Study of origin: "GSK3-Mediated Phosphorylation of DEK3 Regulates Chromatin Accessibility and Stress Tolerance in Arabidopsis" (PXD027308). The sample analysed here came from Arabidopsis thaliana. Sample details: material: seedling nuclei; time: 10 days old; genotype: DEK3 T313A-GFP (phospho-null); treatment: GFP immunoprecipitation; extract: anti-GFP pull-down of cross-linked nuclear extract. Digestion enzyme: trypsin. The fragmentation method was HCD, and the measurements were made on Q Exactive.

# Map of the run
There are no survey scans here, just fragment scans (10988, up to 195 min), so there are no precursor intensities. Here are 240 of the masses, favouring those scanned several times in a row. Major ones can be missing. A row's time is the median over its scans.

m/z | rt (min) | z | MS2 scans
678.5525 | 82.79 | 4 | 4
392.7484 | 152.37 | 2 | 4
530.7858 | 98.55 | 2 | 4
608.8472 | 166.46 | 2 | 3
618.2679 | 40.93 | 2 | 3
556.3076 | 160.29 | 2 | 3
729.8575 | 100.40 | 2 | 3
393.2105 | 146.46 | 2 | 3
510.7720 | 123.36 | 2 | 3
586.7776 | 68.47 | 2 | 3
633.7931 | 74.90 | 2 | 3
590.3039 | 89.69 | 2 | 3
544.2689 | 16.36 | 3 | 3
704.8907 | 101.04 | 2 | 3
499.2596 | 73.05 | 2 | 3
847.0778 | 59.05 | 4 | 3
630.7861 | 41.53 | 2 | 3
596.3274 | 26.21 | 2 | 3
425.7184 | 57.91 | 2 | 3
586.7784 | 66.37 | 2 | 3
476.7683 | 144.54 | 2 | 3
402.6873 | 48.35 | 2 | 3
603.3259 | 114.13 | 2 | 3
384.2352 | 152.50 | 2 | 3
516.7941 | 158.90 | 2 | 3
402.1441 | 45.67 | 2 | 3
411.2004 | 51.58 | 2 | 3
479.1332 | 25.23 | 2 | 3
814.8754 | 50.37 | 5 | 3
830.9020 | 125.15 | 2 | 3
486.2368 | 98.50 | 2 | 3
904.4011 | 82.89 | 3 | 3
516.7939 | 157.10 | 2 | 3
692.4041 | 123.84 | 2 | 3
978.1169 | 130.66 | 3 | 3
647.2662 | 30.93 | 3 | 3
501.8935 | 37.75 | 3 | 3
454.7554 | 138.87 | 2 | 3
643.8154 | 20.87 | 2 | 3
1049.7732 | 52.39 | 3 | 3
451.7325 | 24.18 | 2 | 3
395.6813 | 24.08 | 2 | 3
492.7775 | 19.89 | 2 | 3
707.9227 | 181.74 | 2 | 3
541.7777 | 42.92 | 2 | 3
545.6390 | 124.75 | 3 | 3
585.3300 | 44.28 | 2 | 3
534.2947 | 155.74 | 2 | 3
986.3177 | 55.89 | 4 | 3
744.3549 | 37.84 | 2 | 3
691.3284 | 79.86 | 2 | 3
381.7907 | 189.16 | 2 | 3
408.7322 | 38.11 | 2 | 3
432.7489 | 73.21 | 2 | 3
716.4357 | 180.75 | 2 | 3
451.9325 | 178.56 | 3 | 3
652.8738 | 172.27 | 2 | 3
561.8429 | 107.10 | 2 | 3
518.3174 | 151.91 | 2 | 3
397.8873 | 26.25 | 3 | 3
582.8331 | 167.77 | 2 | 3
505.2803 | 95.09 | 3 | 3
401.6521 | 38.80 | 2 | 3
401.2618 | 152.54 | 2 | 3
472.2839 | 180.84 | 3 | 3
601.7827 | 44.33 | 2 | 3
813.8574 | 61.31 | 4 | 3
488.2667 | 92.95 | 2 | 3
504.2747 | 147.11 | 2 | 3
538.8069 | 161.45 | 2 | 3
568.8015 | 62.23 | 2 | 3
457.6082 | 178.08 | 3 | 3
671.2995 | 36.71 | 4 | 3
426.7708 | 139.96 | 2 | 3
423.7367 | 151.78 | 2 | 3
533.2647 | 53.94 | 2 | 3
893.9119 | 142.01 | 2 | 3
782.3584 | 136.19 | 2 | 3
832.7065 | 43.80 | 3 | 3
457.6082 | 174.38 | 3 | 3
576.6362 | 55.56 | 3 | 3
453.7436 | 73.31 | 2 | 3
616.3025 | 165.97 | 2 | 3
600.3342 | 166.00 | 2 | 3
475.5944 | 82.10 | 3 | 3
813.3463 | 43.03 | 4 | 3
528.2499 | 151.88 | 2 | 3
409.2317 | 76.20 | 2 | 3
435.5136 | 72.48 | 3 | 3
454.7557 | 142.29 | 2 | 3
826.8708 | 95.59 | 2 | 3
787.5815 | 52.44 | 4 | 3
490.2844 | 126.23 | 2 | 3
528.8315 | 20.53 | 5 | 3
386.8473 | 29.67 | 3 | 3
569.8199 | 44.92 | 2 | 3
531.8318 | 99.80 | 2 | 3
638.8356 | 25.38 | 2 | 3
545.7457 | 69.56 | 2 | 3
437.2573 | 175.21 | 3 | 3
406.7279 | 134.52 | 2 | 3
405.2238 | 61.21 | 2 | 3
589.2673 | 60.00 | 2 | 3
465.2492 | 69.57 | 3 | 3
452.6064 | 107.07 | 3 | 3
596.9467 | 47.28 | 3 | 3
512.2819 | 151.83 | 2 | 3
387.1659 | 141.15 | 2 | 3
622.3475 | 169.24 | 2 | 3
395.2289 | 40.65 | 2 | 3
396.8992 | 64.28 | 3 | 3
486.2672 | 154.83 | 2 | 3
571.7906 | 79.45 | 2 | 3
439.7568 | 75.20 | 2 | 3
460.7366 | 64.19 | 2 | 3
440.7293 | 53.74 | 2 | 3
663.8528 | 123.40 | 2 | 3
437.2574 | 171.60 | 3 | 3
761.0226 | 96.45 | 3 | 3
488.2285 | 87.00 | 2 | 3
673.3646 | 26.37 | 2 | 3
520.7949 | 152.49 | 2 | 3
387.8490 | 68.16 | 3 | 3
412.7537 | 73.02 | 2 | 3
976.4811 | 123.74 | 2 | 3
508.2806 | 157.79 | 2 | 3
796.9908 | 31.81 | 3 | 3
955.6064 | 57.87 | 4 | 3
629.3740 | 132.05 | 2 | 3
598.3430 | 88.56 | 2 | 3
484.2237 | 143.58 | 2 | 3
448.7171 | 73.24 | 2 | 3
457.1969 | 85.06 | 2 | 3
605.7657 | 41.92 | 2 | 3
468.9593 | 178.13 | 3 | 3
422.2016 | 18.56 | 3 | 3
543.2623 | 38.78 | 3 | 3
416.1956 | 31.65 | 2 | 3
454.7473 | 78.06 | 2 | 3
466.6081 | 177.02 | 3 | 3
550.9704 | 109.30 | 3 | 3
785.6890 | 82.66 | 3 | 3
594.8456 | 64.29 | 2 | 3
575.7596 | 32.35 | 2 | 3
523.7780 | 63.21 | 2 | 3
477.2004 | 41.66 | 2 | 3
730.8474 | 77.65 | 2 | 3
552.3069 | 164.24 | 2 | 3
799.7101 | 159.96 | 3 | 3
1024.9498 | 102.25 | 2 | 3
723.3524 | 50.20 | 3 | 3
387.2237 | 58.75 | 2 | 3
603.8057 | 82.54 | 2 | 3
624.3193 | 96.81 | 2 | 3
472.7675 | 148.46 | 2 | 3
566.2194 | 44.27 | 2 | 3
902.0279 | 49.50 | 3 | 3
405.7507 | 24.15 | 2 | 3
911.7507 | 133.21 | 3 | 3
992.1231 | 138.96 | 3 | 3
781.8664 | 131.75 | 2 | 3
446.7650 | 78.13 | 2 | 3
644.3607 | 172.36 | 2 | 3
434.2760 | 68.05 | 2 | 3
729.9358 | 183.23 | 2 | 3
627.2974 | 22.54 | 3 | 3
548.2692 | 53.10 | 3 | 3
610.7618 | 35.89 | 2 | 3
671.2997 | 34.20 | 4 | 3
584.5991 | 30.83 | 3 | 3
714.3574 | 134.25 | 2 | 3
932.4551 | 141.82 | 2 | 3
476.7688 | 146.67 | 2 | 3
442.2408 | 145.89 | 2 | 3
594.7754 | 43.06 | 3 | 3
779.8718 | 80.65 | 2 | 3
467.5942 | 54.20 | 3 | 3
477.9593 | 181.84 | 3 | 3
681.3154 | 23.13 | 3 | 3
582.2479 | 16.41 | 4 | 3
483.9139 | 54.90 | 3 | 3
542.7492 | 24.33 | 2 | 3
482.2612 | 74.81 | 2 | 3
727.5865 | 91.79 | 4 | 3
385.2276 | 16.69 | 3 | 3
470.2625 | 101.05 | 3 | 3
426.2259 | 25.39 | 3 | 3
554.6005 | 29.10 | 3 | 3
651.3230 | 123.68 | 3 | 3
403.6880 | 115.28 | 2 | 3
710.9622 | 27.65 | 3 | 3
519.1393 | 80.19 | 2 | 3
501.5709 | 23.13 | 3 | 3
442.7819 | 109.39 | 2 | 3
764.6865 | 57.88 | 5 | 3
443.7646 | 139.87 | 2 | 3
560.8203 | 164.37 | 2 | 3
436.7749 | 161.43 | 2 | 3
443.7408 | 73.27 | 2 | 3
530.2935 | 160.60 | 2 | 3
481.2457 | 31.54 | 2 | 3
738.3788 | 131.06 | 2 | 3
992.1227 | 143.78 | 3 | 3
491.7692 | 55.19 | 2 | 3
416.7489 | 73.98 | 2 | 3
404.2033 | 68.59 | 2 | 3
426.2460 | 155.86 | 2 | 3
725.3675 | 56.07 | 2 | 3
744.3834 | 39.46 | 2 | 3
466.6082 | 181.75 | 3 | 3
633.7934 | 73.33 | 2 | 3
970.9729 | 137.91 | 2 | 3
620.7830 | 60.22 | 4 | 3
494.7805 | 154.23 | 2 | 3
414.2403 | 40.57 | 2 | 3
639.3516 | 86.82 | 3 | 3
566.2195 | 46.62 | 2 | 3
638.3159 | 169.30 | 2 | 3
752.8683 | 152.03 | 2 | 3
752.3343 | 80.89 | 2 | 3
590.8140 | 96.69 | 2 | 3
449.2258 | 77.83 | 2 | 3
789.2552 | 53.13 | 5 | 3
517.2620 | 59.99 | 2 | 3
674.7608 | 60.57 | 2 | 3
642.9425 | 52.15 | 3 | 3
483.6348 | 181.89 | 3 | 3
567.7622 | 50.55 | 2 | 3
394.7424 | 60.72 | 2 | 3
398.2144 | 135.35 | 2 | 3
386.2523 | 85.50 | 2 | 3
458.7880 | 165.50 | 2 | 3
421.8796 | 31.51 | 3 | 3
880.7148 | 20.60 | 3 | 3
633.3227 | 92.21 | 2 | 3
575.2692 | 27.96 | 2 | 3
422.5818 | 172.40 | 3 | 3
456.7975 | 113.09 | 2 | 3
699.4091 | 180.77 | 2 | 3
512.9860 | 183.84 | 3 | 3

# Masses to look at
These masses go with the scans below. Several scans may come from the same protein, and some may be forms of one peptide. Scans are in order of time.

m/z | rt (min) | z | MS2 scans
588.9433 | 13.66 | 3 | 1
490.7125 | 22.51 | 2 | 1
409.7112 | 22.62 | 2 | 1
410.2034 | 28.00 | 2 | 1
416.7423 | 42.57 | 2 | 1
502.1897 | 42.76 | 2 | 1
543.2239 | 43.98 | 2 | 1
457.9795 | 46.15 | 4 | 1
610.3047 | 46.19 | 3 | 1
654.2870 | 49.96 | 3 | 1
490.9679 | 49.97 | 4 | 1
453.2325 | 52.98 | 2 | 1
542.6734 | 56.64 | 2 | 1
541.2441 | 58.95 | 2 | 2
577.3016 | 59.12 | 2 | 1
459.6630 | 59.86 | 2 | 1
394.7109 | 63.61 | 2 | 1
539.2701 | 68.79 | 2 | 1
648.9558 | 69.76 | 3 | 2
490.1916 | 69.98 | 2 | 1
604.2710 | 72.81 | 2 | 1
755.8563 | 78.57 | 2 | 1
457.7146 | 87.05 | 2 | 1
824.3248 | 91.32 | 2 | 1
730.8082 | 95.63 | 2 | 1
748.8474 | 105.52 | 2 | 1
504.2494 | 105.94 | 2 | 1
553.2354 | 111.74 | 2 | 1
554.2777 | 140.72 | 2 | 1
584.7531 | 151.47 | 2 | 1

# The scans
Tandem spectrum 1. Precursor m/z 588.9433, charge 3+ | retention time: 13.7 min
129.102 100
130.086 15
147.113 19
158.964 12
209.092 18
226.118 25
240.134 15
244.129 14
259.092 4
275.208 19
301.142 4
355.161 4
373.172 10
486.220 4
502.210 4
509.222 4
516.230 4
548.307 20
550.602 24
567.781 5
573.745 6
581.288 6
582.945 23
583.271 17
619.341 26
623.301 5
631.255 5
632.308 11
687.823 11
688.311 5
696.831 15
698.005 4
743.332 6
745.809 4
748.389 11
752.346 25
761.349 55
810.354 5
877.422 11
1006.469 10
Hits:
1) DKEEEKEEEAGSEKK (prob. 0.99)
Ion assignments: y(1)-H2O = 129.102 | y(1)-NH3 = 130.086 | y(1) = 147.113 | b(2)-H2O = 226.118 | b(2) = 244.129 | EE internal = 259.092 | y(2) = 275.208 | b(3)-H2O = 355.161 | b(3) = 373.172 | b(4) = 502.210 | b(8)(2+) = 509.222 | KEEE internal = 516.230 | y(5) = 548.307 | y(14)(3+) = 550.602 | y(10)(2+) = 567.781 | b(9)(2+) = 573.745 | precursor-H2O(3+) = 582.945 | precursor-NH3(3+) = 583.271 | y(6) = 619.341 | y(11)-H2O(2+) = 623.301 | b(5) = 631.255 | y(11)(2+) = 632.308 | y(12)-H2O(2+) = 687.823 | y(12)-NH3(2+) = 688.311 | y(12)(2+) = 696.831 | b(13)(2+) = 745.809 | y(7) = 748.389 | y(13)-H2O(2+) = 752.346 | y(13)(2+) = 761.349 | y(8) = 877.422 | y(9) = 1006.469

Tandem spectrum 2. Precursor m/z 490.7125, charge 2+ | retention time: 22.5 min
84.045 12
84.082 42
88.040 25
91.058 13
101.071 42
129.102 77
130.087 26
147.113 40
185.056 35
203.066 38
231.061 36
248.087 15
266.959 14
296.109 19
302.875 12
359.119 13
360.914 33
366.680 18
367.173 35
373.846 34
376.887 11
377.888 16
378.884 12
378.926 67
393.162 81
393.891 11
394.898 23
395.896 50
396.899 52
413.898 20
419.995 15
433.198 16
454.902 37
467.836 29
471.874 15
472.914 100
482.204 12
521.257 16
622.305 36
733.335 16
Hits:
1) DDQTKPC[+45.9877]K (prob. 0.90)
Ion assignments: immonium Q-NH3 = 84.045 | immonium K-NH3 = 84.082 | a(1) = 88.040 | immonium Q = 101.071 | y(1)-H2O = 129.102 | y(1)-NH3 = 130.087 | y(1) = 147.113 | a(2) = 203.066 | b(2) = 231.061 | y(2) = 296.109 | b(3) = 359.119 | y(6)-H2O(2+) = 366.680 | y(6)-NH3(2+) = 367.173 | y(3) = 393.162 | y(7)(2+) = 433.198 | y(4) = 521.257 | y(5) = 622.305 | y(6)-NH3 = 733.335

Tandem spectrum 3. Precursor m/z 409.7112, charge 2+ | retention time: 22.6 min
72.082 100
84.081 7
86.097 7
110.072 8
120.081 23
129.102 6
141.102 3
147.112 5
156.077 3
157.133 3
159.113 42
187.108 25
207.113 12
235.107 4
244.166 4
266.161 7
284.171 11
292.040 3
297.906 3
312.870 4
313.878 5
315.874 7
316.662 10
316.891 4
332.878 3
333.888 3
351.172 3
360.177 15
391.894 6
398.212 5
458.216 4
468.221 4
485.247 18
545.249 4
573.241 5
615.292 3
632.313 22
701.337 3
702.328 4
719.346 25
Hits:
1) VSFSNHK (prob. 0.99)
Ion assignments: immonium V = 72.082 | immonium K-NH3 = 84.081 | immonium H = 110.072 | immonium F = 120.081 | y(1)-H2O = 129.102 | y(1) = 147.112 | a(2) = 159.113 | b(2) = 187.108 | SF-CO internal = 207.113 | SF internal = 235.107 | y(2)-H2O = 266.161 | y(2) = 284.171 | y(5)(2+) = 316.662 | y(6)-H2O(2+) = 351.172 | y(6)(2+) = 360.177 | y(3) = 398.212 | y(4)-NH3 = 468.221 | y(4) = 485.247 | y(5)-NH3 = 615.292 | y(5) = 632.313 | y(6)-H2O = 701.337 | y(6) = 719.346

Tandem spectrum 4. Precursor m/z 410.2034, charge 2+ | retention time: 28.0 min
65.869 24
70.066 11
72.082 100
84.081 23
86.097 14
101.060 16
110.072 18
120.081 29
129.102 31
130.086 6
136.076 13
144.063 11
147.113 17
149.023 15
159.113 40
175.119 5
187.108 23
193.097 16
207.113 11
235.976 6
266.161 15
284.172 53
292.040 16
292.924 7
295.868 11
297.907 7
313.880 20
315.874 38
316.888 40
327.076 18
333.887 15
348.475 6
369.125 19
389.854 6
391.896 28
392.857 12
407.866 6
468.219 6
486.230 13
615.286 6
Relative to scan 3, this peptide measures about 0.98 Da heavier. Recurring here: that scan's b(2), y(1) and y(2). Shifted by that mass: that scan's y(4) to 486.230.
Hits:
1) VSFSN[Deamidated]HK (prob. 0.98)
Ion assignments: immonium V = 72.082 | immonium K-NH3 = 84.081 | immonium H = 110.072 | immonium F = 120.081 | y(1)-H2O = 129.102 | y(1)-NH3 = 130.086 | y(1) = 147.113 | a(2) = 159.113 | b(2) = 187.108 | y(2)-H2O = 266.161 | y(2) = 284.172 | y(4)-H2O = 468.219 | y(4) = 486.230 | y(5)-H2O = 615.286

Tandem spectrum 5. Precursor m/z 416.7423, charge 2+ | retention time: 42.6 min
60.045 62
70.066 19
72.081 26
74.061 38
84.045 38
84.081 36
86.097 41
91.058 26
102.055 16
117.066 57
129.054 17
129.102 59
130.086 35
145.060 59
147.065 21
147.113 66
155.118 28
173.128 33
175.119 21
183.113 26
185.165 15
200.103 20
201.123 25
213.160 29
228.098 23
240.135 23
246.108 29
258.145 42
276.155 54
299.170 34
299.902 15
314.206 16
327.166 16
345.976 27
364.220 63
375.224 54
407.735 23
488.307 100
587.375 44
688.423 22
Hits:
1) SGTVLVEK (prob. 0.99)
Ion assignments: a(1) = 60.045 | immonium V = 72.081 | immonium T = 74.061 | immonium E-H2O = 84.045 | immonium K-NH3 = 84.081 | immonium L/I = 86.097 | immonium E = 102.055 | a(2) = 117.066 | y(1)-H2O = 129.102 | y(1)-NH3 = 130.086 | b(2) = 145.060 | y(1) = 147.113 | TV-CO internal = 173.128 | TV-H2O internal = 183.113 | VL-CO internal = 185.165 | TV internal = 201.123 | VL internal = 213.160 | b(3)-H2O = 228.098 | b(3) = 246.108 | y(2)-H2O = 258.145 | y(2) = 276.155 | TVL internal = 314.206 | b(4)-H2O = 327.166 | y(7)-H2O(2+) = 364.220 | y(3) = 375.224 | precursor-H2O(2+) = 407.735 | y(4) = 488.307 | y(5) = 587.375 | y(6) = 688.423

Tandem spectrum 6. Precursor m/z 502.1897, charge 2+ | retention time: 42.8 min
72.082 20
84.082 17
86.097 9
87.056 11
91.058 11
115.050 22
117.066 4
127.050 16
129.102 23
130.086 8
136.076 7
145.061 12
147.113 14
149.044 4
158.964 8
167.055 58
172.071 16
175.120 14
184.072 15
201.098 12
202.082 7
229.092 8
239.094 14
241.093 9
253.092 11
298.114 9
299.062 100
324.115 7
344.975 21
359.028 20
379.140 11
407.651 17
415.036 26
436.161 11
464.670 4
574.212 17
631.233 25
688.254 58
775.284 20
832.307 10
Hits:
1) GGGGSGGSYC[+45.9877]R (prob. 0.90)
Ion assignments: a(2) = 87.056 | b(2) = 115.050 | immonium Y = 136.076 | b(3) = 172.071 | y(1) = 175.120 | GGS-H2O internal = 184.072 | a(4) = 201.098 | GGS internal = 202.082 | b(4) = 229.092 | b(5)-H2O = 298.114 | y(2) = 324.115 | y(7)-H2O(2+) = 379.140 | y(8)-H2O(2+) = 407.651 | y(9)-H2O(2+) = 436.161 | y(10)-H2O(2+) = 464.670 | y(4) = 574.212 | y(5) = 631.233 | y(6) = 688.254 | y(7) = 775.284 | y(8) = 832.307

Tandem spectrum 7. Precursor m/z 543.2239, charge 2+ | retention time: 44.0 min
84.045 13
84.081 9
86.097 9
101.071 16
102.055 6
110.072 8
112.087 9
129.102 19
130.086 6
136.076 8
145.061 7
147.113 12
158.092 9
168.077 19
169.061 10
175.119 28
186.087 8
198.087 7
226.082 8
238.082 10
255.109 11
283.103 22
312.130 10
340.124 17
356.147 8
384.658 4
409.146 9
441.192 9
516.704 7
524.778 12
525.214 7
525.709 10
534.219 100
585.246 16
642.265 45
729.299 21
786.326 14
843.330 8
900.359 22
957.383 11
Hits:
1) QGGGGSGGSYCR (prob. 0.90)
Ion assignments: immonium Q-NH3 = 84.045 | a(1) = 101.071 | immonium R-NH3 = 112.087 | immonium Y = 136.076 | GS internal = 145.061 | a(2) = 158.092 | b(2)-H2O = 168.077 | b(2)-NH3 = 169.061 | y(1) = 175.119 | b(2) = 186.087 | b(3)-NH3 = 226.082 | b(4)-NH3 = 283.103 | b(5)-NH3 = 340.124 | y(7)-H2O(2+) = 356.147 | y(8)-H2O(2+) = 384.658 | y(3) = 441.192 | precursor-H2O(2+) = 534.219 | y(5) = 585.246 | y(6) = 642.265 | y(7) = 729.299 | y(8) = 786.326 | y(9) = 843.330 | y(10) = 900.359 | y(11) = 957.383

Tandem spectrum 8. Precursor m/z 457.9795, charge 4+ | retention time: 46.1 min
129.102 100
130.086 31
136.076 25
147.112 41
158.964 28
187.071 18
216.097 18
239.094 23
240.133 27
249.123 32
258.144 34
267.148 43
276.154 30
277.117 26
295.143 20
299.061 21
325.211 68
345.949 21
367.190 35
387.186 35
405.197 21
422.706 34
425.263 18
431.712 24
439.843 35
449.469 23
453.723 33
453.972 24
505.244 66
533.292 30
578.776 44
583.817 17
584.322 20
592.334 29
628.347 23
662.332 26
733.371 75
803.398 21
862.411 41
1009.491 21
Hits:
1) KKTEGEFFEAEKEEK (prob. 0.99)
Ion assignments: b(2)(2+) = 129.102 | y(1)-NH3 = 130.086 | y(1) = 147.112 | EG internal = 187.071 | EF-CO internal = 249.123 | y(2)-H2O = 258.144 | y(4)(2+) = 267.148 | y(2) = 276.154 | EF internal = 277.117 | FF internal = 295.143 | y(6)(2+) = 367.190 | y(3)-H2O = 387.186 | y(3) = 405.197 | y(7)-H2O(2+) = 422.706 | y(7)(2+) = 431.712 | precursor-NH3(4+) = 453.723 | precursor-NH3(4+) 13C = 453.972 | y(8)(2+) = 505.244 | y(4) = 533.292 | y(9)(2+) = 578.776 | y(5) = 662.332 | y(6) = 733.371 | b(7)-NH3 = 803.398 | y(7) = 862.411 | y(8) = 1009.491

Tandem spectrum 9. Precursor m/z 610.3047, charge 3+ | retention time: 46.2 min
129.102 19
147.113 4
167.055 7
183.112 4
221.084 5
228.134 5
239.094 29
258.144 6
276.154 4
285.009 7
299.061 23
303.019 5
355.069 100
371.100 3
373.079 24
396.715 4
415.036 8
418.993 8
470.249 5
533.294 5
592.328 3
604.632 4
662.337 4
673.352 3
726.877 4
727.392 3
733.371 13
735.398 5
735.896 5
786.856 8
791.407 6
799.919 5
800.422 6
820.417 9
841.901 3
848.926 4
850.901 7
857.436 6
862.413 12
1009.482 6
The same neutral mass as scan 8, at another charge and at about the same time. Shared peaks include that scan's b(2)(2+), y(1), y(2), y(4), y(5), y(6), y(7) and y(8).
Hits:
1) KKTEGEFFEAEKEEK (prob. 0.99)
Ion assignments: b(2)(2+) = 129.102 | y(1) = 147.113 | y(2)-H2O = 258.144 | y(2) = 276.154 | y(4) = 533.294 | precursor-NH3(3+) = 604.632 | y(5) = 662.337 | b(6) = 673.352 | y(6) = 733.371 | y(13)(2+) = 786.856 | b(7) = 820.417 | b(14)(2+) = 841.901 | y(14)(2+) = 850.901 | y(7) = 862.413 | y(8) = 1009.482

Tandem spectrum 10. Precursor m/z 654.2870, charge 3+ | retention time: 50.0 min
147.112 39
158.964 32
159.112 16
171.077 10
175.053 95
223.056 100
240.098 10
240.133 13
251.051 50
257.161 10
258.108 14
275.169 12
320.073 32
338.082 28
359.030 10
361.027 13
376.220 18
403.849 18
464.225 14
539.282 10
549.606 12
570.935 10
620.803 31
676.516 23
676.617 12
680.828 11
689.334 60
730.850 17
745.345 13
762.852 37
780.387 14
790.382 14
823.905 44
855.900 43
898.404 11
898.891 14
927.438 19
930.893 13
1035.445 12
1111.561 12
Hits:
1) TC[+45.9877]SVM[+15.9949]HEALHNHYTQK (prob. 0.90)
Ion assignments: y(1) = 147.112 | a(2) = 223.056 | b(2) = 251.051 | y(2)-H2O = 257.161 | y(2) = 275.169 | b(3)-H2O = 320.073 | b(3) = 338.082 | y(3) = 376.220 | y(7)(2+) = 464.225 | y(4) = 539.282 | y(14)(3+) = 570.935 | y(10)(2+) = 620.803 | y(11)-NH3(2+) = 680.828 | y(11)(2+) = 689.334 | y(12)-CH4SO(2+) = 730.850 | y(12)(2+) = 762.852 | y(6) = 790.382 | y(14)-CH4SO(2+) = 823.905 | y(14)(2+) = 855.900 | y(7) = 927.438 | y(9) = 1111.561

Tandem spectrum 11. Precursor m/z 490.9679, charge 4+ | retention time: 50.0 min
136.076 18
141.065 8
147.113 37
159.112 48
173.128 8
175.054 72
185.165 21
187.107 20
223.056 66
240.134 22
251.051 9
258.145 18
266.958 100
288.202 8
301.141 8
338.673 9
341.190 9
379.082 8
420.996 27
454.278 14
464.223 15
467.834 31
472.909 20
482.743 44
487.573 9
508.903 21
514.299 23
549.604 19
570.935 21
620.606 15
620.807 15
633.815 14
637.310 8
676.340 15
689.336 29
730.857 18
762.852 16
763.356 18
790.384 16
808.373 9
Same neutral mass as scan 10, in a different charge state and at about the same time. Recurring here: scan 10's b(2), y(1), y(6), y(7)(2+), y(10)(2+), y(11)(2+), y(12)(2+) and y(14)(3+).
Hits:
1) TC[+45.9877]SVM[+15.9949]HEALHNHYTQK (prob. 0.90)
Ion assignments: immonium Y = 136.076 | y(1) = 147.113 | a(2) = 223.056 | b(2) = 251.051 | y(2)-NH3 = 258.145 | y(5)(2+) = 338.673 | y(7)(2+) = 464.223 | y(12)(3+) = 508.903 | y(14)(3+) = 570.935 | y(15)(3+) = 620.606 | y(10)(2+) = 620.807 | y(5) = 676.340 | y(11)(2+) = 689.336 | y(12)-CH4SO(2+) = 730.857 | y(12)(2+) = 762.852 | y(12)(2+) 13C = 763.356 | y(6) = 790.384

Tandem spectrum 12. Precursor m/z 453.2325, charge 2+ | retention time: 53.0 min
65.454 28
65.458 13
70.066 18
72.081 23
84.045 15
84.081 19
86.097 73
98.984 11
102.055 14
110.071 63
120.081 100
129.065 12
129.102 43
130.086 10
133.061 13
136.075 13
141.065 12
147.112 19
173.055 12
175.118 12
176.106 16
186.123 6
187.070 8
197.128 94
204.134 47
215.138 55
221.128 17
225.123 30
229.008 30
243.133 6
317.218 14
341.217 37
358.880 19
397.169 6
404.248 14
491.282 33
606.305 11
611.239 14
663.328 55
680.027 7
Hits:
1) ELGDSSLGK (prob. 0.99)
Ion assignments: immonium E-H2O = 84.045 | immonium K-NH3 = 84.081 | immonium L/I = 86.097 | a(1) = 102.055 | y(1)-H2O = 129.102 | y(1)-NH3 = 130.086 | y(1) = 147.112 | y(2)-H2O = 186.123 | y(2) = 204.134 | a(2) = 215.138 | b(2)-H2O = 225.123 | b(2) = 243.133 | y(3) = 317.218 | b(4)-H2O = 397.169 | y(4) = 404.248 | y(5) = 491.282 | y(6) = 606.305 | y(7) = 663.328

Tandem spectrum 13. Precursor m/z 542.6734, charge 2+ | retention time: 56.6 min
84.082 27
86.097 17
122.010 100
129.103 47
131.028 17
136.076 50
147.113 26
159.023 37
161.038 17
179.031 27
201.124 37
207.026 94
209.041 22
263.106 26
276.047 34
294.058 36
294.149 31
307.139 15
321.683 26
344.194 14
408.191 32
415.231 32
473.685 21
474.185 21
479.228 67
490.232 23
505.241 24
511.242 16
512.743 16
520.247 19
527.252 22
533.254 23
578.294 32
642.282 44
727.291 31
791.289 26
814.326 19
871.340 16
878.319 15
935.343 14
Hits:
1) C[+45.9877]GSC[+45.9877]YANM[+15.9949]K (prob. 0.90)
Ion assignments: immonium K-NH3 = 84.082 | a(1) = 122.010 | y(1)-H2O = 129.103 | immonium Y = 136.076 | y(1) = 147.113 | a(2) = 179.031 | b(2) = 207.026 | b(3)-H2O = 276.047 | b(3) = 294.058 | y(2) = 294.149 | y(3)-CH4SO = 344.194 | y(3) = 408.191 | y(4)-CH4SO = 415.231 | y(4) = 479.228 | y(5)-CH4SO = 578.294 | y(6)-CH4SO = 727.291 | y(6) = 791.289 | y(7)-CH4SO = 814.326 | y(8)-CH4SO = 871.340 | y(7) = 878.319 | y(8) = 935.343

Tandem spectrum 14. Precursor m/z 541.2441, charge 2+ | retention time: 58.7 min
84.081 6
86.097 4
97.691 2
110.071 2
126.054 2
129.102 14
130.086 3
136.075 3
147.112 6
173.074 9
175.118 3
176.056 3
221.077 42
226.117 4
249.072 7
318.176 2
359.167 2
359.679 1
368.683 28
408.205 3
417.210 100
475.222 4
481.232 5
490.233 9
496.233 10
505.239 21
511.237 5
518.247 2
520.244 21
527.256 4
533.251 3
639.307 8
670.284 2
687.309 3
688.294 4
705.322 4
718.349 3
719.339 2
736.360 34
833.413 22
Hits:
1) C[+45.9877]VPPGTYGNK (prob. 0.90)
Ion assignments: immonium K-NH3 = 84.081 | y(1)-H2O = 129.102 | y(1)-NH3 = 130.086 | immonium Y = 136.075 | y(1) = 147.112 | a(2) = 221.077 | b(2) = 249.072 | y(3) = 318.176 | y(7)-H2O(2+) = 359.679 | y(7)(2+) = 368.683 | y(8)-H2O(2+) = 408.205 | y(8)(2+) = 417.210 | y(6) = 639.307 | y(7)-H2O = 718.349 | y(7)-NH3 = 719.339 | y(7) = 736.360 | y(8) = 833.413

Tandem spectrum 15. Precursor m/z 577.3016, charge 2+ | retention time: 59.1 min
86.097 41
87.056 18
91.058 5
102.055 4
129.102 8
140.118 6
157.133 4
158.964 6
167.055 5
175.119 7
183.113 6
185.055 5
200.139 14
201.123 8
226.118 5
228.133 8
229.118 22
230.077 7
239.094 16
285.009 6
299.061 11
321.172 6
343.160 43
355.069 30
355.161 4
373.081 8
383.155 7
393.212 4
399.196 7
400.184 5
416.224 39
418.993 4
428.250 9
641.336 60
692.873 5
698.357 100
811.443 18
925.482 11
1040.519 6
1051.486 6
Hits:
1) LDNLGPQPGSR (prob. 0.99)
Ion assignments: immonium L/I = 86.097 | immonium N = 87.056 | y(1) = 175.119 | NL-CO internal = 200.139 | a(2) = 201.123 | PQ internal = 226.118 | NL internal = 228.133 | b(2) = 229.118 | DN internal = 230.077 | y(6)(2+) = 321.172 | b(3) = 343.160 | y(4)-NH3 = 399.196 | DNLG internal = 400.184 | y(4) = 416.224 | y(6) = 641.336 | y(7) = 698.357 | y(8) = 811.443 | y(9) = 925.482 | y(10) = 1040.519

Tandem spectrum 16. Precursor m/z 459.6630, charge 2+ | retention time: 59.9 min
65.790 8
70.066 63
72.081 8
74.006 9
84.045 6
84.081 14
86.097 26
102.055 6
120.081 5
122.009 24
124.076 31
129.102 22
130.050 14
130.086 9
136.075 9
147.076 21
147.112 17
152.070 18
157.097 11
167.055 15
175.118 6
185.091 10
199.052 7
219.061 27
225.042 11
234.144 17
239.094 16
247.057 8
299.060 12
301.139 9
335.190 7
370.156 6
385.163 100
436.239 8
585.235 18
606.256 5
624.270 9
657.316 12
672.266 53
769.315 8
Hits:
1) C[+45.9877]PSC[+45.9877]TTSK (prob. 0.90)
Ion assignments: immonium P = 70.066 | immonium K-NH3 = 84.081 | a(1) = 122.009 | y(1)-H2O = 129.102 | y(1)-NH3 = 130.086 | y(1) = 147.112 | PS-CO internal = 157.097 | PS internal = 185.091 | a(2) = 219.061 | y(2) = 234.144 | b(2) = 247.057 | y(3) = 335.190 | y(7)(2+) = 385.163 | y(4) = 436.239 | y(5) = 585.235 | y(6) = 672.266 | y(7) = 769.315

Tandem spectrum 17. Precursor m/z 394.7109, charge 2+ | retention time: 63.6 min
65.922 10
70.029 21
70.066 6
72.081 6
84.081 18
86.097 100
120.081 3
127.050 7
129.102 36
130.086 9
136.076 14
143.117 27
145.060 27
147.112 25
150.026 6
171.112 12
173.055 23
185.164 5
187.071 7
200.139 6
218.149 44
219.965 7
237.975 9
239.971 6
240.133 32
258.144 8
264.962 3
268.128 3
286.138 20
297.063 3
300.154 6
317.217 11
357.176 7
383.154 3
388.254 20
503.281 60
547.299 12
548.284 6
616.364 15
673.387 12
Hits:
1) N[Deamidated]GLDAVAK (prob. 0.99)
Ion assignments: immonium V = 72.081 | immonium K-NH3 = 84.081 | immonium L/I = 86.097 | y(1)-H2O = 129.102 | y(1)-NH3 = 130.086 | GL-CO internal = 143.117 | a(2) = 145.060 | y(1) = 147.112 | GL internal = 171.112 | b(2) = 173.055 | DA internal = 187.071 | y(2)-H2O = 200.139 | y(2) = 218.149 | a(3) = 258.144 | b(3)-H2O = 268.128 | b(3) = 286.138 | LDA internal = 300.154 | y(3) = 317.217 | GLDA internal = 357.176 | b(4)-H2O = 383.154 | y(4) = 388.254 | y(5) = 503.281 | y(6) = 616.364 | y(7) = 673.387

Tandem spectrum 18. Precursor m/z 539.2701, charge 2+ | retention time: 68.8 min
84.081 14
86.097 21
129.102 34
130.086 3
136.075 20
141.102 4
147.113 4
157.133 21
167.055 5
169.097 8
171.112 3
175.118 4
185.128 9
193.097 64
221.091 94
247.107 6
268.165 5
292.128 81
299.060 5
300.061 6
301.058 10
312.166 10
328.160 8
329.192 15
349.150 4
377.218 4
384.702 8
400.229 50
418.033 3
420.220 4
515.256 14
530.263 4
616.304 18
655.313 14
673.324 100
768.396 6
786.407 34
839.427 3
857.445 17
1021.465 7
Hits:
1) GYALGTDAPGR (prob. 0.99)
Ion assignments: immonium L/I = 86.097 | immonium Y = 136.075 | AP-CO internal = 141.102 | AL-CO internal = 157.133 | AP internal = 169.097 | LG internal = 171.112 | y(1) = 175.118 | AL internal = 185.128 | a(2) = 193.097 | b(2) = 221.091 | b(3) = 292.128 | y(3)-NH3 = 312.166 | y(7)-H2O(2+) = 328.160 | y(3) = 329.192 | y(8)-H2O(2+) = 384.702 | y(4) = 400.229 | y(9)-H2O(2+) = 420.220 | y(5) = 515.256 | precursor-H2O(2+) = 530.263 | y(6) = 616.304 | y(7)-H2O = 655.313 | y(7) = 673.324 | y(8)-H2O = 768.396 | y(8) = 786.407 | y(9)-H2O = 839.427 | y(9) = 857.445

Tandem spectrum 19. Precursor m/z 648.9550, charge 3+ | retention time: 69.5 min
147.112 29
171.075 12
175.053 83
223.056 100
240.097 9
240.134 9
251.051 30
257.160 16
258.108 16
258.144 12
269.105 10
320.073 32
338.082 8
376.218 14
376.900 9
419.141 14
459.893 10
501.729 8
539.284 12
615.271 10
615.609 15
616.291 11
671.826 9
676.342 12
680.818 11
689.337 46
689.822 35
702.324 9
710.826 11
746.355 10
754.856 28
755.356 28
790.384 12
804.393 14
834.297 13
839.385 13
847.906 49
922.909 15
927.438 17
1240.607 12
Against scan 10, the neutral mass is about 16.00 Da lighter. Recurring here: scan 10's b(2), b(3), y(1), y(3), y(4), y(6), y(7) and y(11)(2+). Shifted by that mass, divided by the ion's charge: scan 10's y(12)(2+) to 754.856, y(14)(2+) to 847.906.
Hits:
1) TC[+45.9877]SVMHEALHNHYTQK (prob. 0.90)
Ion assignments: y(1) = 147.112 | a(2) = 223.056 | b(2) = 251.051 | y(2)-H2O = 257.160 | y(2)-NH3 = 258.144 | MH internal = 269.105 | b(3)-H2O = 320.073 | b(3) = 338.082 | y(3) = 376.218 | b(4)-H2O = 419.141 | y(4) = 539.284 | y(15)(3+) = 615.271 | y(15)(3+) 13C = 615.609 | y(5) = 676.342 | y(11)-NH3(2+) = 680.818 | y(11)(2+) = 689.337 | y(12)(2+) = 754.856 | y(12)(2+) 13C = 755.356 | y(6) = 790.384 | y(13)(2+) = 804.393 | b(7) = 834.297 | y(14)-NH3(2+) = 839.385 | y(14)(2+) = 847.906 | y(7) = 927.438 | y(10) = 1240.607

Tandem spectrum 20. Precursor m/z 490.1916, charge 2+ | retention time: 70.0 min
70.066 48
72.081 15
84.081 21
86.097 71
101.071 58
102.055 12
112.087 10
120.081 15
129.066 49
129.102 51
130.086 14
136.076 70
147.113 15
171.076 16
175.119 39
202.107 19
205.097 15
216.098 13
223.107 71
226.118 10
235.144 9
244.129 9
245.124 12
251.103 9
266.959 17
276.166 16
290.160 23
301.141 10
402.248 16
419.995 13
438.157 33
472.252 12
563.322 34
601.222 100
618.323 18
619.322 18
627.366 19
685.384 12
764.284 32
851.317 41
Hits:
1) GASYYNC[+45.9877]R (prob. 0.90)
Ion assignments: a(2) = 101.071 | immonium R-NH3 = 112.087 | b(2) = 129.066 | immonium Y = 136.076 | y(1) = 175.119 | b(3) = 216.098 | SY-CO internal = 223.107 | SY internal = 251.103 | y(3) = 438.157 | y(4) = 601.222 | y(5) = 764.284 | y(6) = 851.317

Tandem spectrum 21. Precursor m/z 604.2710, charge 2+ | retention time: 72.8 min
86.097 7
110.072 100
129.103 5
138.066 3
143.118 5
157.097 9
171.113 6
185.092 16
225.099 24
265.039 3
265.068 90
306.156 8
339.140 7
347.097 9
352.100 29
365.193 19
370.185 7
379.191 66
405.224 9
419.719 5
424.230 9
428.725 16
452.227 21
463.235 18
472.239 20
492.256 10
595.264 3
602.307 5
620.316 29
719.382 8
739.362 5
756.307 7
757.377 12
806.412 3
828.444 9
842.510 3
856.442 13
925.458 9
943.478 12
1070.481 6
Hits:
1) HSNIPAHVSPC[+45.9877] (prob. 0.90)
Ion assignments: immonium L/I = 86.097 | immonium H = 110.072 | SP-CO internal = 157.097 | SP internal = 185.092 | b(2) = 225.099 | y(2) = 265.068 | PAH internal = 306.156 | b(3) = 339.140 | y(3) = 352.100 | b(7)-H2O(2+) = 370.185 | b(7)(2+) = 379.191 | PAHV internal = 405.224 | b(8)-H2O(2+) = 419.719 | a(4) = 424.230 | b(8)(2+) = 428.725 | b(4) = 452.227 | b(9)-H2O(2+) = 463.235 | b(9)(2+) = 472.239 | PAHVS internal = 492.256 | precursor-H2O(2+) = 595.264 | b(6)-H2O = 602.307 | b(6) = 620.316 | b(7)-H2O = 739.362 | y(7) = 756.307 | b(7) = 757.377 | a(8) = 828.444 | b(8) = 856.442 | b(9)-H2O = 925.458 | b(9) = 943.478 | y(10) = 1070.481

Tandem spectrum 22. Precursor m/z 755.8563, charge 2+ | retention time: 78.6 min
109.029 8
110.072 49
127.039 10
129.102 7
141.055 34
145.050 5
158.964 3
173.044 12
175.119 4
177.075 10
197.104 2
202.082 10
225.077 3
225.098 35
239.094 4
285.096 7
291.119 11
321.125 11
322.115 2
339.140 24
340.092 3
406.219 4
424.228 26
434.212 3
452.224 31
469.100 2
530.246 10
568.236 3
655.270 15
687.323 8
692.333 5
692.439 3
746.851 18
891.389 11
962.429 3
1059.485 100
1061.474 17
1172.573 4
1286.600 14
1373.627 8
Compared with scan 21, this peptide measures about 303.17 Da heavier. The peaks in common include scan 21's b(2), b(3) and b(4). Moved by the same mass: scan 21's y(2) to 568.236 (y(4) here), y(3) to 655.270 (y(5) here), y(7) to 1059.485 (y(9) here), y(10) to 1373.627 (y(12) here).
Hits:
1) HSNIPAHVSPC[+45.9877]FR (prob. 0.90)
Ion assignments: immonium H = 110.072 | y(1) = 175.119 | a(2) = 197.104 | SN internal = 202.082 | b(2) = 225.098 | b(3)-H2O = 321.125 | b(3)-NH3 = 322.115 | b(3) = 339.140 | a(4) = 424.228 | b(4)-H2O = 434.212 | b(4) = 452.224 | y(9)(2+) = 530.246 | y(4) = 568.236 | y(5) = 655.270 | y(12)(2+) = 687.323 | precursor-H2O(2+) = 746.851 | y(7) = 891.389 | y(8) = 962.429 | y(9) = 1059.485 | y(10) = 1172.573 | y(11) = 1286.600 | y(12) = 1373.627

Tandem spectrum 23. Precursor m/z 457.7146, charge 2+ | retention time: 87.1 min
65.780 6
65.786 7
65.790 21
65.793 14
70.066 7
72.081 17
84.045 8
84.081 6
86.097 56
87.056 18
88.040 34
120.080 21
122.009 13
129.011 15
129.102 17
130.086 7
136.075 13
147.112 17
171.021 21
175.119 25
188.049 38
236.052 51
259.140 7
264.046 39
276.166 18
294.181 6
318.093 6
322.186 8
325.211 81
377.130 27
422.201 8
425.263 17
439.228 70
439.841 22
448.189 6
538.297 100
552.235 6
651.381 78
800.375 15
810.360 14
Hits:
1) NC[+45.9877]LVYTR (prob. 0.90)
Ion assignments: immonium V = 72.081 | immonium L/I = 86.097 | a(1) = 87.056 | immonium Y = 136.075 | y(1) = 175.119 | a(2) = 236.052 | y(2)-NH3 = 259.140 | b(2) = 264.046 | y(2) = 276.166 | b(3) = 377.130 | y(3)-NH3 = 422.201 | y(3) = 439.228 | y(4) = 538.297 | y(5) = 651.381 | y(6) = 800.375

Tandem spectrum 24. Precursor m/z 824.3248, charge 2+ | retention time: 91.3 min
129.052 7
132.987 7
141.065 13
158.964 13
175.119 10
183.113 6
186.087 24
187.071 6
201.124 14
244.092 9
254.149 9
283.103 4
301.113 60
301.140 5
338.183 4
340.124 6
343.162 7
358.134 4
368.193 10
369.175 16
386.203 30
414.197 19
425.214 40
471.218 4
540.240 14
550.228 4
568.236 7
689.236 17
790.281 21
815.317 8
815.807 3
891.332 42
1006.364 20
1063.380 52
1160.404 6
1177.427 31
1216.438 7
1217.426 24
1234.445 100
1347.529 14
Hits:
1) GGADLGNGDTTC[+45.9877]DSYR (prob. 0.90)
Ion assignments: y(1) = 175.119 | b(3) = 186.087 | AD internal = 187.071 | GAD internal = 244.092 | b(4)-H2O = 283.103 | b(4) = 301.113 | y(2) = 338.183 | a(5) = 386.203 | b(5) = 414.197 | y(3) = 425.214 | b(6) = 471.218 | y(4) = 540.240 | b(7)-NH3 = 568.236 | y(5) = 689.236 | y(6) = 790.281 | precursor-H2O(2+) = 815.317 | precursor-NH3(2+) = 815.807 | y(7) = 891.332 | y(8) = 1006.364 | y(9) = 1063.380 | y(10)-NH3 = 1160.404 | y(10) = 1177.427 | y(11)-H2O = 1216.438 | y(11)-NH3 = 1217.426 | y(11) = 1234.445 | y(12) = 1347.529

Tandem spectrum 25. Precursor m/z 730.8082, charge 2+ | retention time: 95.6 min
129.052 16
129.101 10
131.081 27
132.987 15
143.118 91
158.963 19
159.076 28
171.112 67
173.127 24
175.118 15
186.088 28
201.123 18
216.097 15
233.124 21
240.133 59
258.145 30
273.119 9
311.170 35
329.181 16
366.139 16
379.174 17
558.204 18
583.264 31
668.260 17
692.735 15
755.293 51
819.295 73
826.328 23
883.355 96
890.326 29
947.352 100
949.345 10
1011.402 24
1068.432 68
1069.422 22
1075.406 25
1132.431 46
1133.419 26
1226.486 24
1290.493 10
Hits:
1) GISAGQGASC[+45.9877]GFGM[+15.9949]R (prob. 0.90)
Ion assignments: SA-CO internal = 131.081 | a(2) = 143.118 | SA internal = 159.076 | b(2) = 171.112 | IS-CO internal = 173.127 | y(1) = 175.118 | GQ internal = 186.088 | IS internal = 201.123 | SAG internal = 216.097 | b(3)-H2O = 240.133 | b(3) = 258.145 | b(4)-H2O = 311.170 | b(4) = 329.181 | y(3) = 379.174 | y(11)-NH3(2+) = 558.204 | y(5) = 583.264 | y(6)-CH4SO = 668.260 | y(7)-CH4SO = 755.293 | y(7) = 819.295 | y(8)-CH4SO = 826.328 | y(9)-CH4SO = 883.355 | y(8) = 890.326 | y(9) = 947.352 | y(11)-CH4SO = 1068.432 | y(10) = 1075.406 | y(11) = 1132.431 | y(13) = 1290.493

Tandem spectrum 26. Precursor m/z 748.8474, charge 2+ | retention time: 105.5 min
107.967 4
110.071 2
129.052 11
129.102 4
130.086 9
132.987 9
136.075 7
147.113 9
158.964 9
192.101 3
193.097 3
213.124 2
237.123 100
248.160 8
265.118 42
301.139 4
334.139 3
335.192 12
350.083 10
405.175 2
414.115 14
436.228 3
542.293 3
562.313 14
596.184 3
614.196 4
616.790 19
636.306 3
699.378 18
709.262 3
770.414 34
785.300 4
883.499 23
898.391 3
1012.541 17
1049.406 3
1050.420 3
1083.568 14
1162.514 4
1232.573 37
Hits:
1) TYC[+45.9877]AEIAHNISTK (prob. 0.90)
Ion assignments: immonium H = 110.071 | y(1)-H2O = 129.102 | y(1)-NH3 = 130.086 | immonium Y = 136.075 | y(1) = 147.113 | a(2) = 237.123 | y(2) = 248.160 | b(2) = 265.118 | y(3) = 335.192 | C[+45.9877]AE internal = 350.083 | b(3) = 414.115 | IAHN internal = 436.228 | y(10)(2+) = 542.293 | y(5) = 562.313 | b(5)-H2O = 596.184 | b(5) = 614.196 | y(11)(2+) = 616.790 | y(6) = 699.378 | b(6)-H2O = 709.262 | y(7) = 770.414 | y(8) = 883.499 | y(9) = 1012.541 | y(10) = 1083.568 | y(11) = 1232.573

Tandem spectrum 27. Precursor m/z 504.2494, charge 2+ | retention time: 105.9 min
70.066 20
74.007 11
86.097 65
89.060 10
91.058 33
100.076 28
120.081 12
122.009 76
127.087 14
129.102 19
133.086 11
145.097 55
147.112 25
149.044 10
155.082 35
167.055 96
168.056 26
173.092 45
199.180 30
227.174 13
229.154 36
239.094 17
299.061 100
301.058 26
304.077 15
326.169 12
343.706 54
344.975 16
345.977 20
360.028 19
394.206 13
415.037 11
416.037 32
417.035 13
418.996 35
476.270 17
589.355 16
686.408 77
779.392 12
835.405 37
Hits:
1) ATC[+45.9877]PIDTLK (prob. 0.90)
Ion assignments: immonium P = 70.066 | immonium L/I = 86.097 | y(1)-H2O = 129.102 | a(2) = 145.097 | y(1) = 147.112 | b(2)-H2O = 155.082 | b(2) = 173.092 | b(3)-H2O = 304.077 | PID internal = 326.169 | y(6)(2+) = 343.706 | y(4) = 476.270 | y(5) = 589.355 | y(6) = 686.408 | y(7) = 835.405

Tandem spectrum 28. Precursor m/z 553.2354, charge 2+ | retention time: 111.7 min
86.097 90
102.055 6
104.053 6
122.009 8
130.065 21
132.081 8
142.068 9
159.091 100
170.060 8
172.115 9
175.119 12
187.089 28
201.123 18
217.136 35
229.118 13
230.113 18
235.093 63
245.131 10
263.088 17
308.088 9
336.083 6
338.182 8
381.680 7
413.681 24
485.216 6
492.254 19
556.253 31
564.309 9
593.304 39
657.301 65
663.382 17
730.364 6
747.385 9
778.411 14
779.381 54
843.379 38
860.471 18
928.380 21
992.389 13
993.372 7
Hits:
1) LC[+45.9877]WTAM[+15.9949]YR (prob. 0.90)
Ion assignments: immonium L/I = 86.097 | immonium M = 104.053 | immonium W = 159.091 | y(1) = 175.119 | a(2) = 235.093 | b(2) = 263.088 | C[+45.9877]W-CO internal = 308.088 | C[+45.9877]W internal = 336.083 | y(2) = 338.182 | y(6)-NH3(2+) = 413.681 | y(3) = 485.216 | y(4)-CH4SO = 492.254 | y(4) = 556.253 | y(5)-CH4SO = 593.304 | y(5) = 657.301 | y(6)-CH4SO = 779.381 | y(6) = 843.379 | y(7)-CH4SO = 928.380

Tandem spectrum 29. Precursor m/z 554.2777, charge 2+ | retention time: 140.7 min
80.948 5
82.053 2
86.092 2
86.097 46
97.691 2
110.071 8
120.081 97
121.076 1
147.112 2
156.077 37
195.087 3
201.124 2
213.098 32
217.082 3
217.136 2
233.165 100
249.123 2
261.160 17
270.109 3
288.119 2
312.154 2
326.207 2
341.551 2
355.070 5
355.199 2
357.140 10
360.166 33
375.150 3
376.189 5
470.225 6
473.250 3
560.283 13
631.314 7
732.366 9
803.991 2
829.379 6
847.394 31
Hits:
1) FIDTASIFGH (prob. 0.99)
Ion assignments: immonium L/I = 86.097 | immonium H = 110.071 | immonium F = 120.081 | y(1) = 156.077 | y(2)-H2O = 195.087 | SI internal = 201.124 | y(2) = 213.098 | DT internal = 217.082 | a(2) = 233.165 | b(2) = 261.160 | DTA-H2O internal = 270.109 | DTA internal = 288.119 | y(3) = 360.166 | DTAS internal = 375.150 | b(3) = 376.189 | y(4) = 473.250 | y(5) = 560.283 | y(6) = 631.314 | y(7) = 732.366 | y(8)-H2O = 829.379 | y(8) = 847.394

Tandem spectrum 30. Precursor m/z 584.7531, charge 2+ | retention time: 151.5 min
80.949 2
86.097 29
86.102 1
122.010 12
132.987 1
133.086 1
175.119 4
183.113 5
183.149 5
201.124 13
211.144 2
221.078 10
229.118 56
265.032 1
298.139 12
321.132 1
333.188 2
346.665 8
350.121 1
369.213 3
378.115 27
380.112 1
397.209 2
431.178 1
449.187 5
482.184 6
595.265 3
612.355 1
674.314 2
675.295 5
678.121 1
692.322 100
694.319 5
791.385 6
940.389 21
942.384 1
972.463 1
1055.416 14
Hits:
1) IDC[+45.9877]VPLC[+45.9877]GTR (prob. 0.90)
Ion assignments: immonium L/I = 86.097 | y(1) = 175.119 | PL-CO internal = 183.149 | a(2) = 201.124 | PL internal = 211.144 | b(2) = 229.118 | DC[+45.9877] internal = 265.032 | y(5)(2+) = 298.139 | y(3) = 333.188 | y(6)(2+) = 346.665 | a(3) = 350.121 | b(3) = 378.115 | y(4) = 482.184 | y(5) = 595.265 | y(6)-H2O = 674.314 | y(6)-NH3 = 675.295 | y(6) = 692.322 | y(7) = 791.385 | y(8) = 940.389 | y(9) = 1055.416

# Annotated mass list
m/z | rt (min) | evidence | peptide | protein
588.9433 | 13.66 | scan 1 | DKEEEKEEEAGSEKK | CBF5
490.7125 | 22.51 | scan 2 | DDQTKPC[+45.9877]K | ARP1
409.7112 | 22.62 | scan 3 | VSFSNHK | RPL28
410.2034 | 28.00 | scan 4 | VSFSN[Deamidated]HK | RPL28
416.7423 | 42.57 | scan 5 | SGTVLVEK | RPL5
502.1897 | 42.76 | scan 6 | GGGGSGGSYC[+45.9877]R | GRP3
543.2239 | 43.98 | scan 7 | QGGGGSGGSYCR | GRP3
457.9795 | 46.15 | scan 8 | KKTEGEFFEAEKEEK | RPL6B (or a close relative)
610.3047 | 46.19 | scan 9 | KKTEGEFFEAEKEEK | RPL6B (or a close relative)
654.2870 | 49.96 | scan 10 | TC[+45.9877]SVM[+15.9949]HEALHNHYTQK | -
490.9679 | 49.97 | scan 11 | TC[+45.9877]SVM[+15.9949]HEALHNHYTQK | -
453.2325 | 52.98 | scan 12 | ELGDSSLGK | PDS5E
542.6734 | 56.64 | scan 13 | C[+45.9877]GSC[+45.9877]YANM[+15.9949]K | GASA14
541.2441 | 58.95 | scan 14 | C[+45.9877]VPPGTYGNK | GASA14 (or a close relative)
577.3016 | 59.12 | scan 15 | LDNLGPQPGSR | RPL15
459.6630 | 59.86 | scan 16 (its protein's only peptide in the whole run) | C[+45.9877]PSC[+45.9877]TTSK | AL7 (rests on one peptide)
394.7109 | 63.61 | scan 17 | N[Deamidated]GLDAVAK | RPL28
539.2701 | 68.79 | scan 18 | GYALGTDAPGR | TGG2 (or a close relative)
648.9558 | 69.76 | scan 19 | TC[+45.9877]SVMHEALHNHYTQK | -
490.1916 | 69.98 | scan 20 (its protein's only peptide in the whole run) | GASYYNC[+45.9877]R | RALF23 (or a close relative) (rests on one peptide)
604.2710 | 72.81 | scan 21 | HSNIPAHVSPC[+45.9877] | RPS11A (or a close relative)
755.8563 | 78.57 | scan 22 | HSNIPAHVSPC[+45.9877]FR | RPS11A (or a close relative)
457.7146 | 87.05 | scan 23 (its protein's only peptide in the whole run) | NC[+45.9877]LVYTR | Transmembrane protein (A0A654G6D2) (rests on one peptide)
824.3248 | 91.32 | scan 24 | GGADLGNGDTTC[+45.9877]DSYR | TGG2
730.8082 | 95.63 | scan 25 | GISAGQGASC[+45.9877]GFGM[+15.9949]R | RPL15
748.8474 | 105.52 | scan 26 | TYC[+45.9877]AEIAHNISTK | RPL32B
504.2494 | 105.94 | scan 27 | ATC[+45.9877]PIDTLK | Bifunctional inhibitor/plant lipid transfer protein/seed storage helical domain-containing protein (A0A654ESF6)
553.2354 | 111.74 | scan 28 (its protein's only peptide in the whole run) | LC[+45.9877]WTAM[+15.9949]YR | RPL24A (rests on one peptide)
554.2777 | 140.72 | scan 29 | FIDTASIFGH | ARP1
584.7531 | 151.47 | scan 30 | IDC[+45.9877]VPLC[+45.9877]GTR | GASA14

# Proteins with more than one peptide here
- Scans 2 and 29: 2 peptides of Large ribosomal subunit protein uL3z (ARP1, P17094). These scans cover residues 35-42 and 362-371 of its 389 residues.
- Scans 3, 4 and 17: 2 peptides of Large ribosomal subunit protein bL28c (RPL28, O22795). These scans cover residues 83-89 and 127-134 of its 143 residues.
- Scans 6 and 7: 2 peptides of Glycine-rich protein 3 (GRP3, Q9SL15). These scans cover residues 106-117 of its 145 residues.
- Scans 13, 14 and 30: 3 peptides of Gibberellin-regulated protein 14 (GASA14, Q9LFR3). These scans cover residues 214-223, 246-255 and 258-266 of its 275 residues. 1 of the peptides could also come from a close relative.
- Scans 15 and 25: 2 peptides of Large ribosomal subunit protein uL15c (RPL15, P25873). These scans cover residues 83-93 and 102-116 of its 277 residues.
- Scans 18 and 24: 2 peptides of Myrosinase 2 (TGG2, Q9C5C2). These scans cover residues 92-107 and 225-235 of its 547 residues. 1 of the peptides could also come from a close relative.
- Scans 21 and 22: 2 peptides of Small ribosomal subunit protein uS17z (RPS11A, P16181). These scans cover residues 105-117 of its 160 residues. Each could also come from a close relative.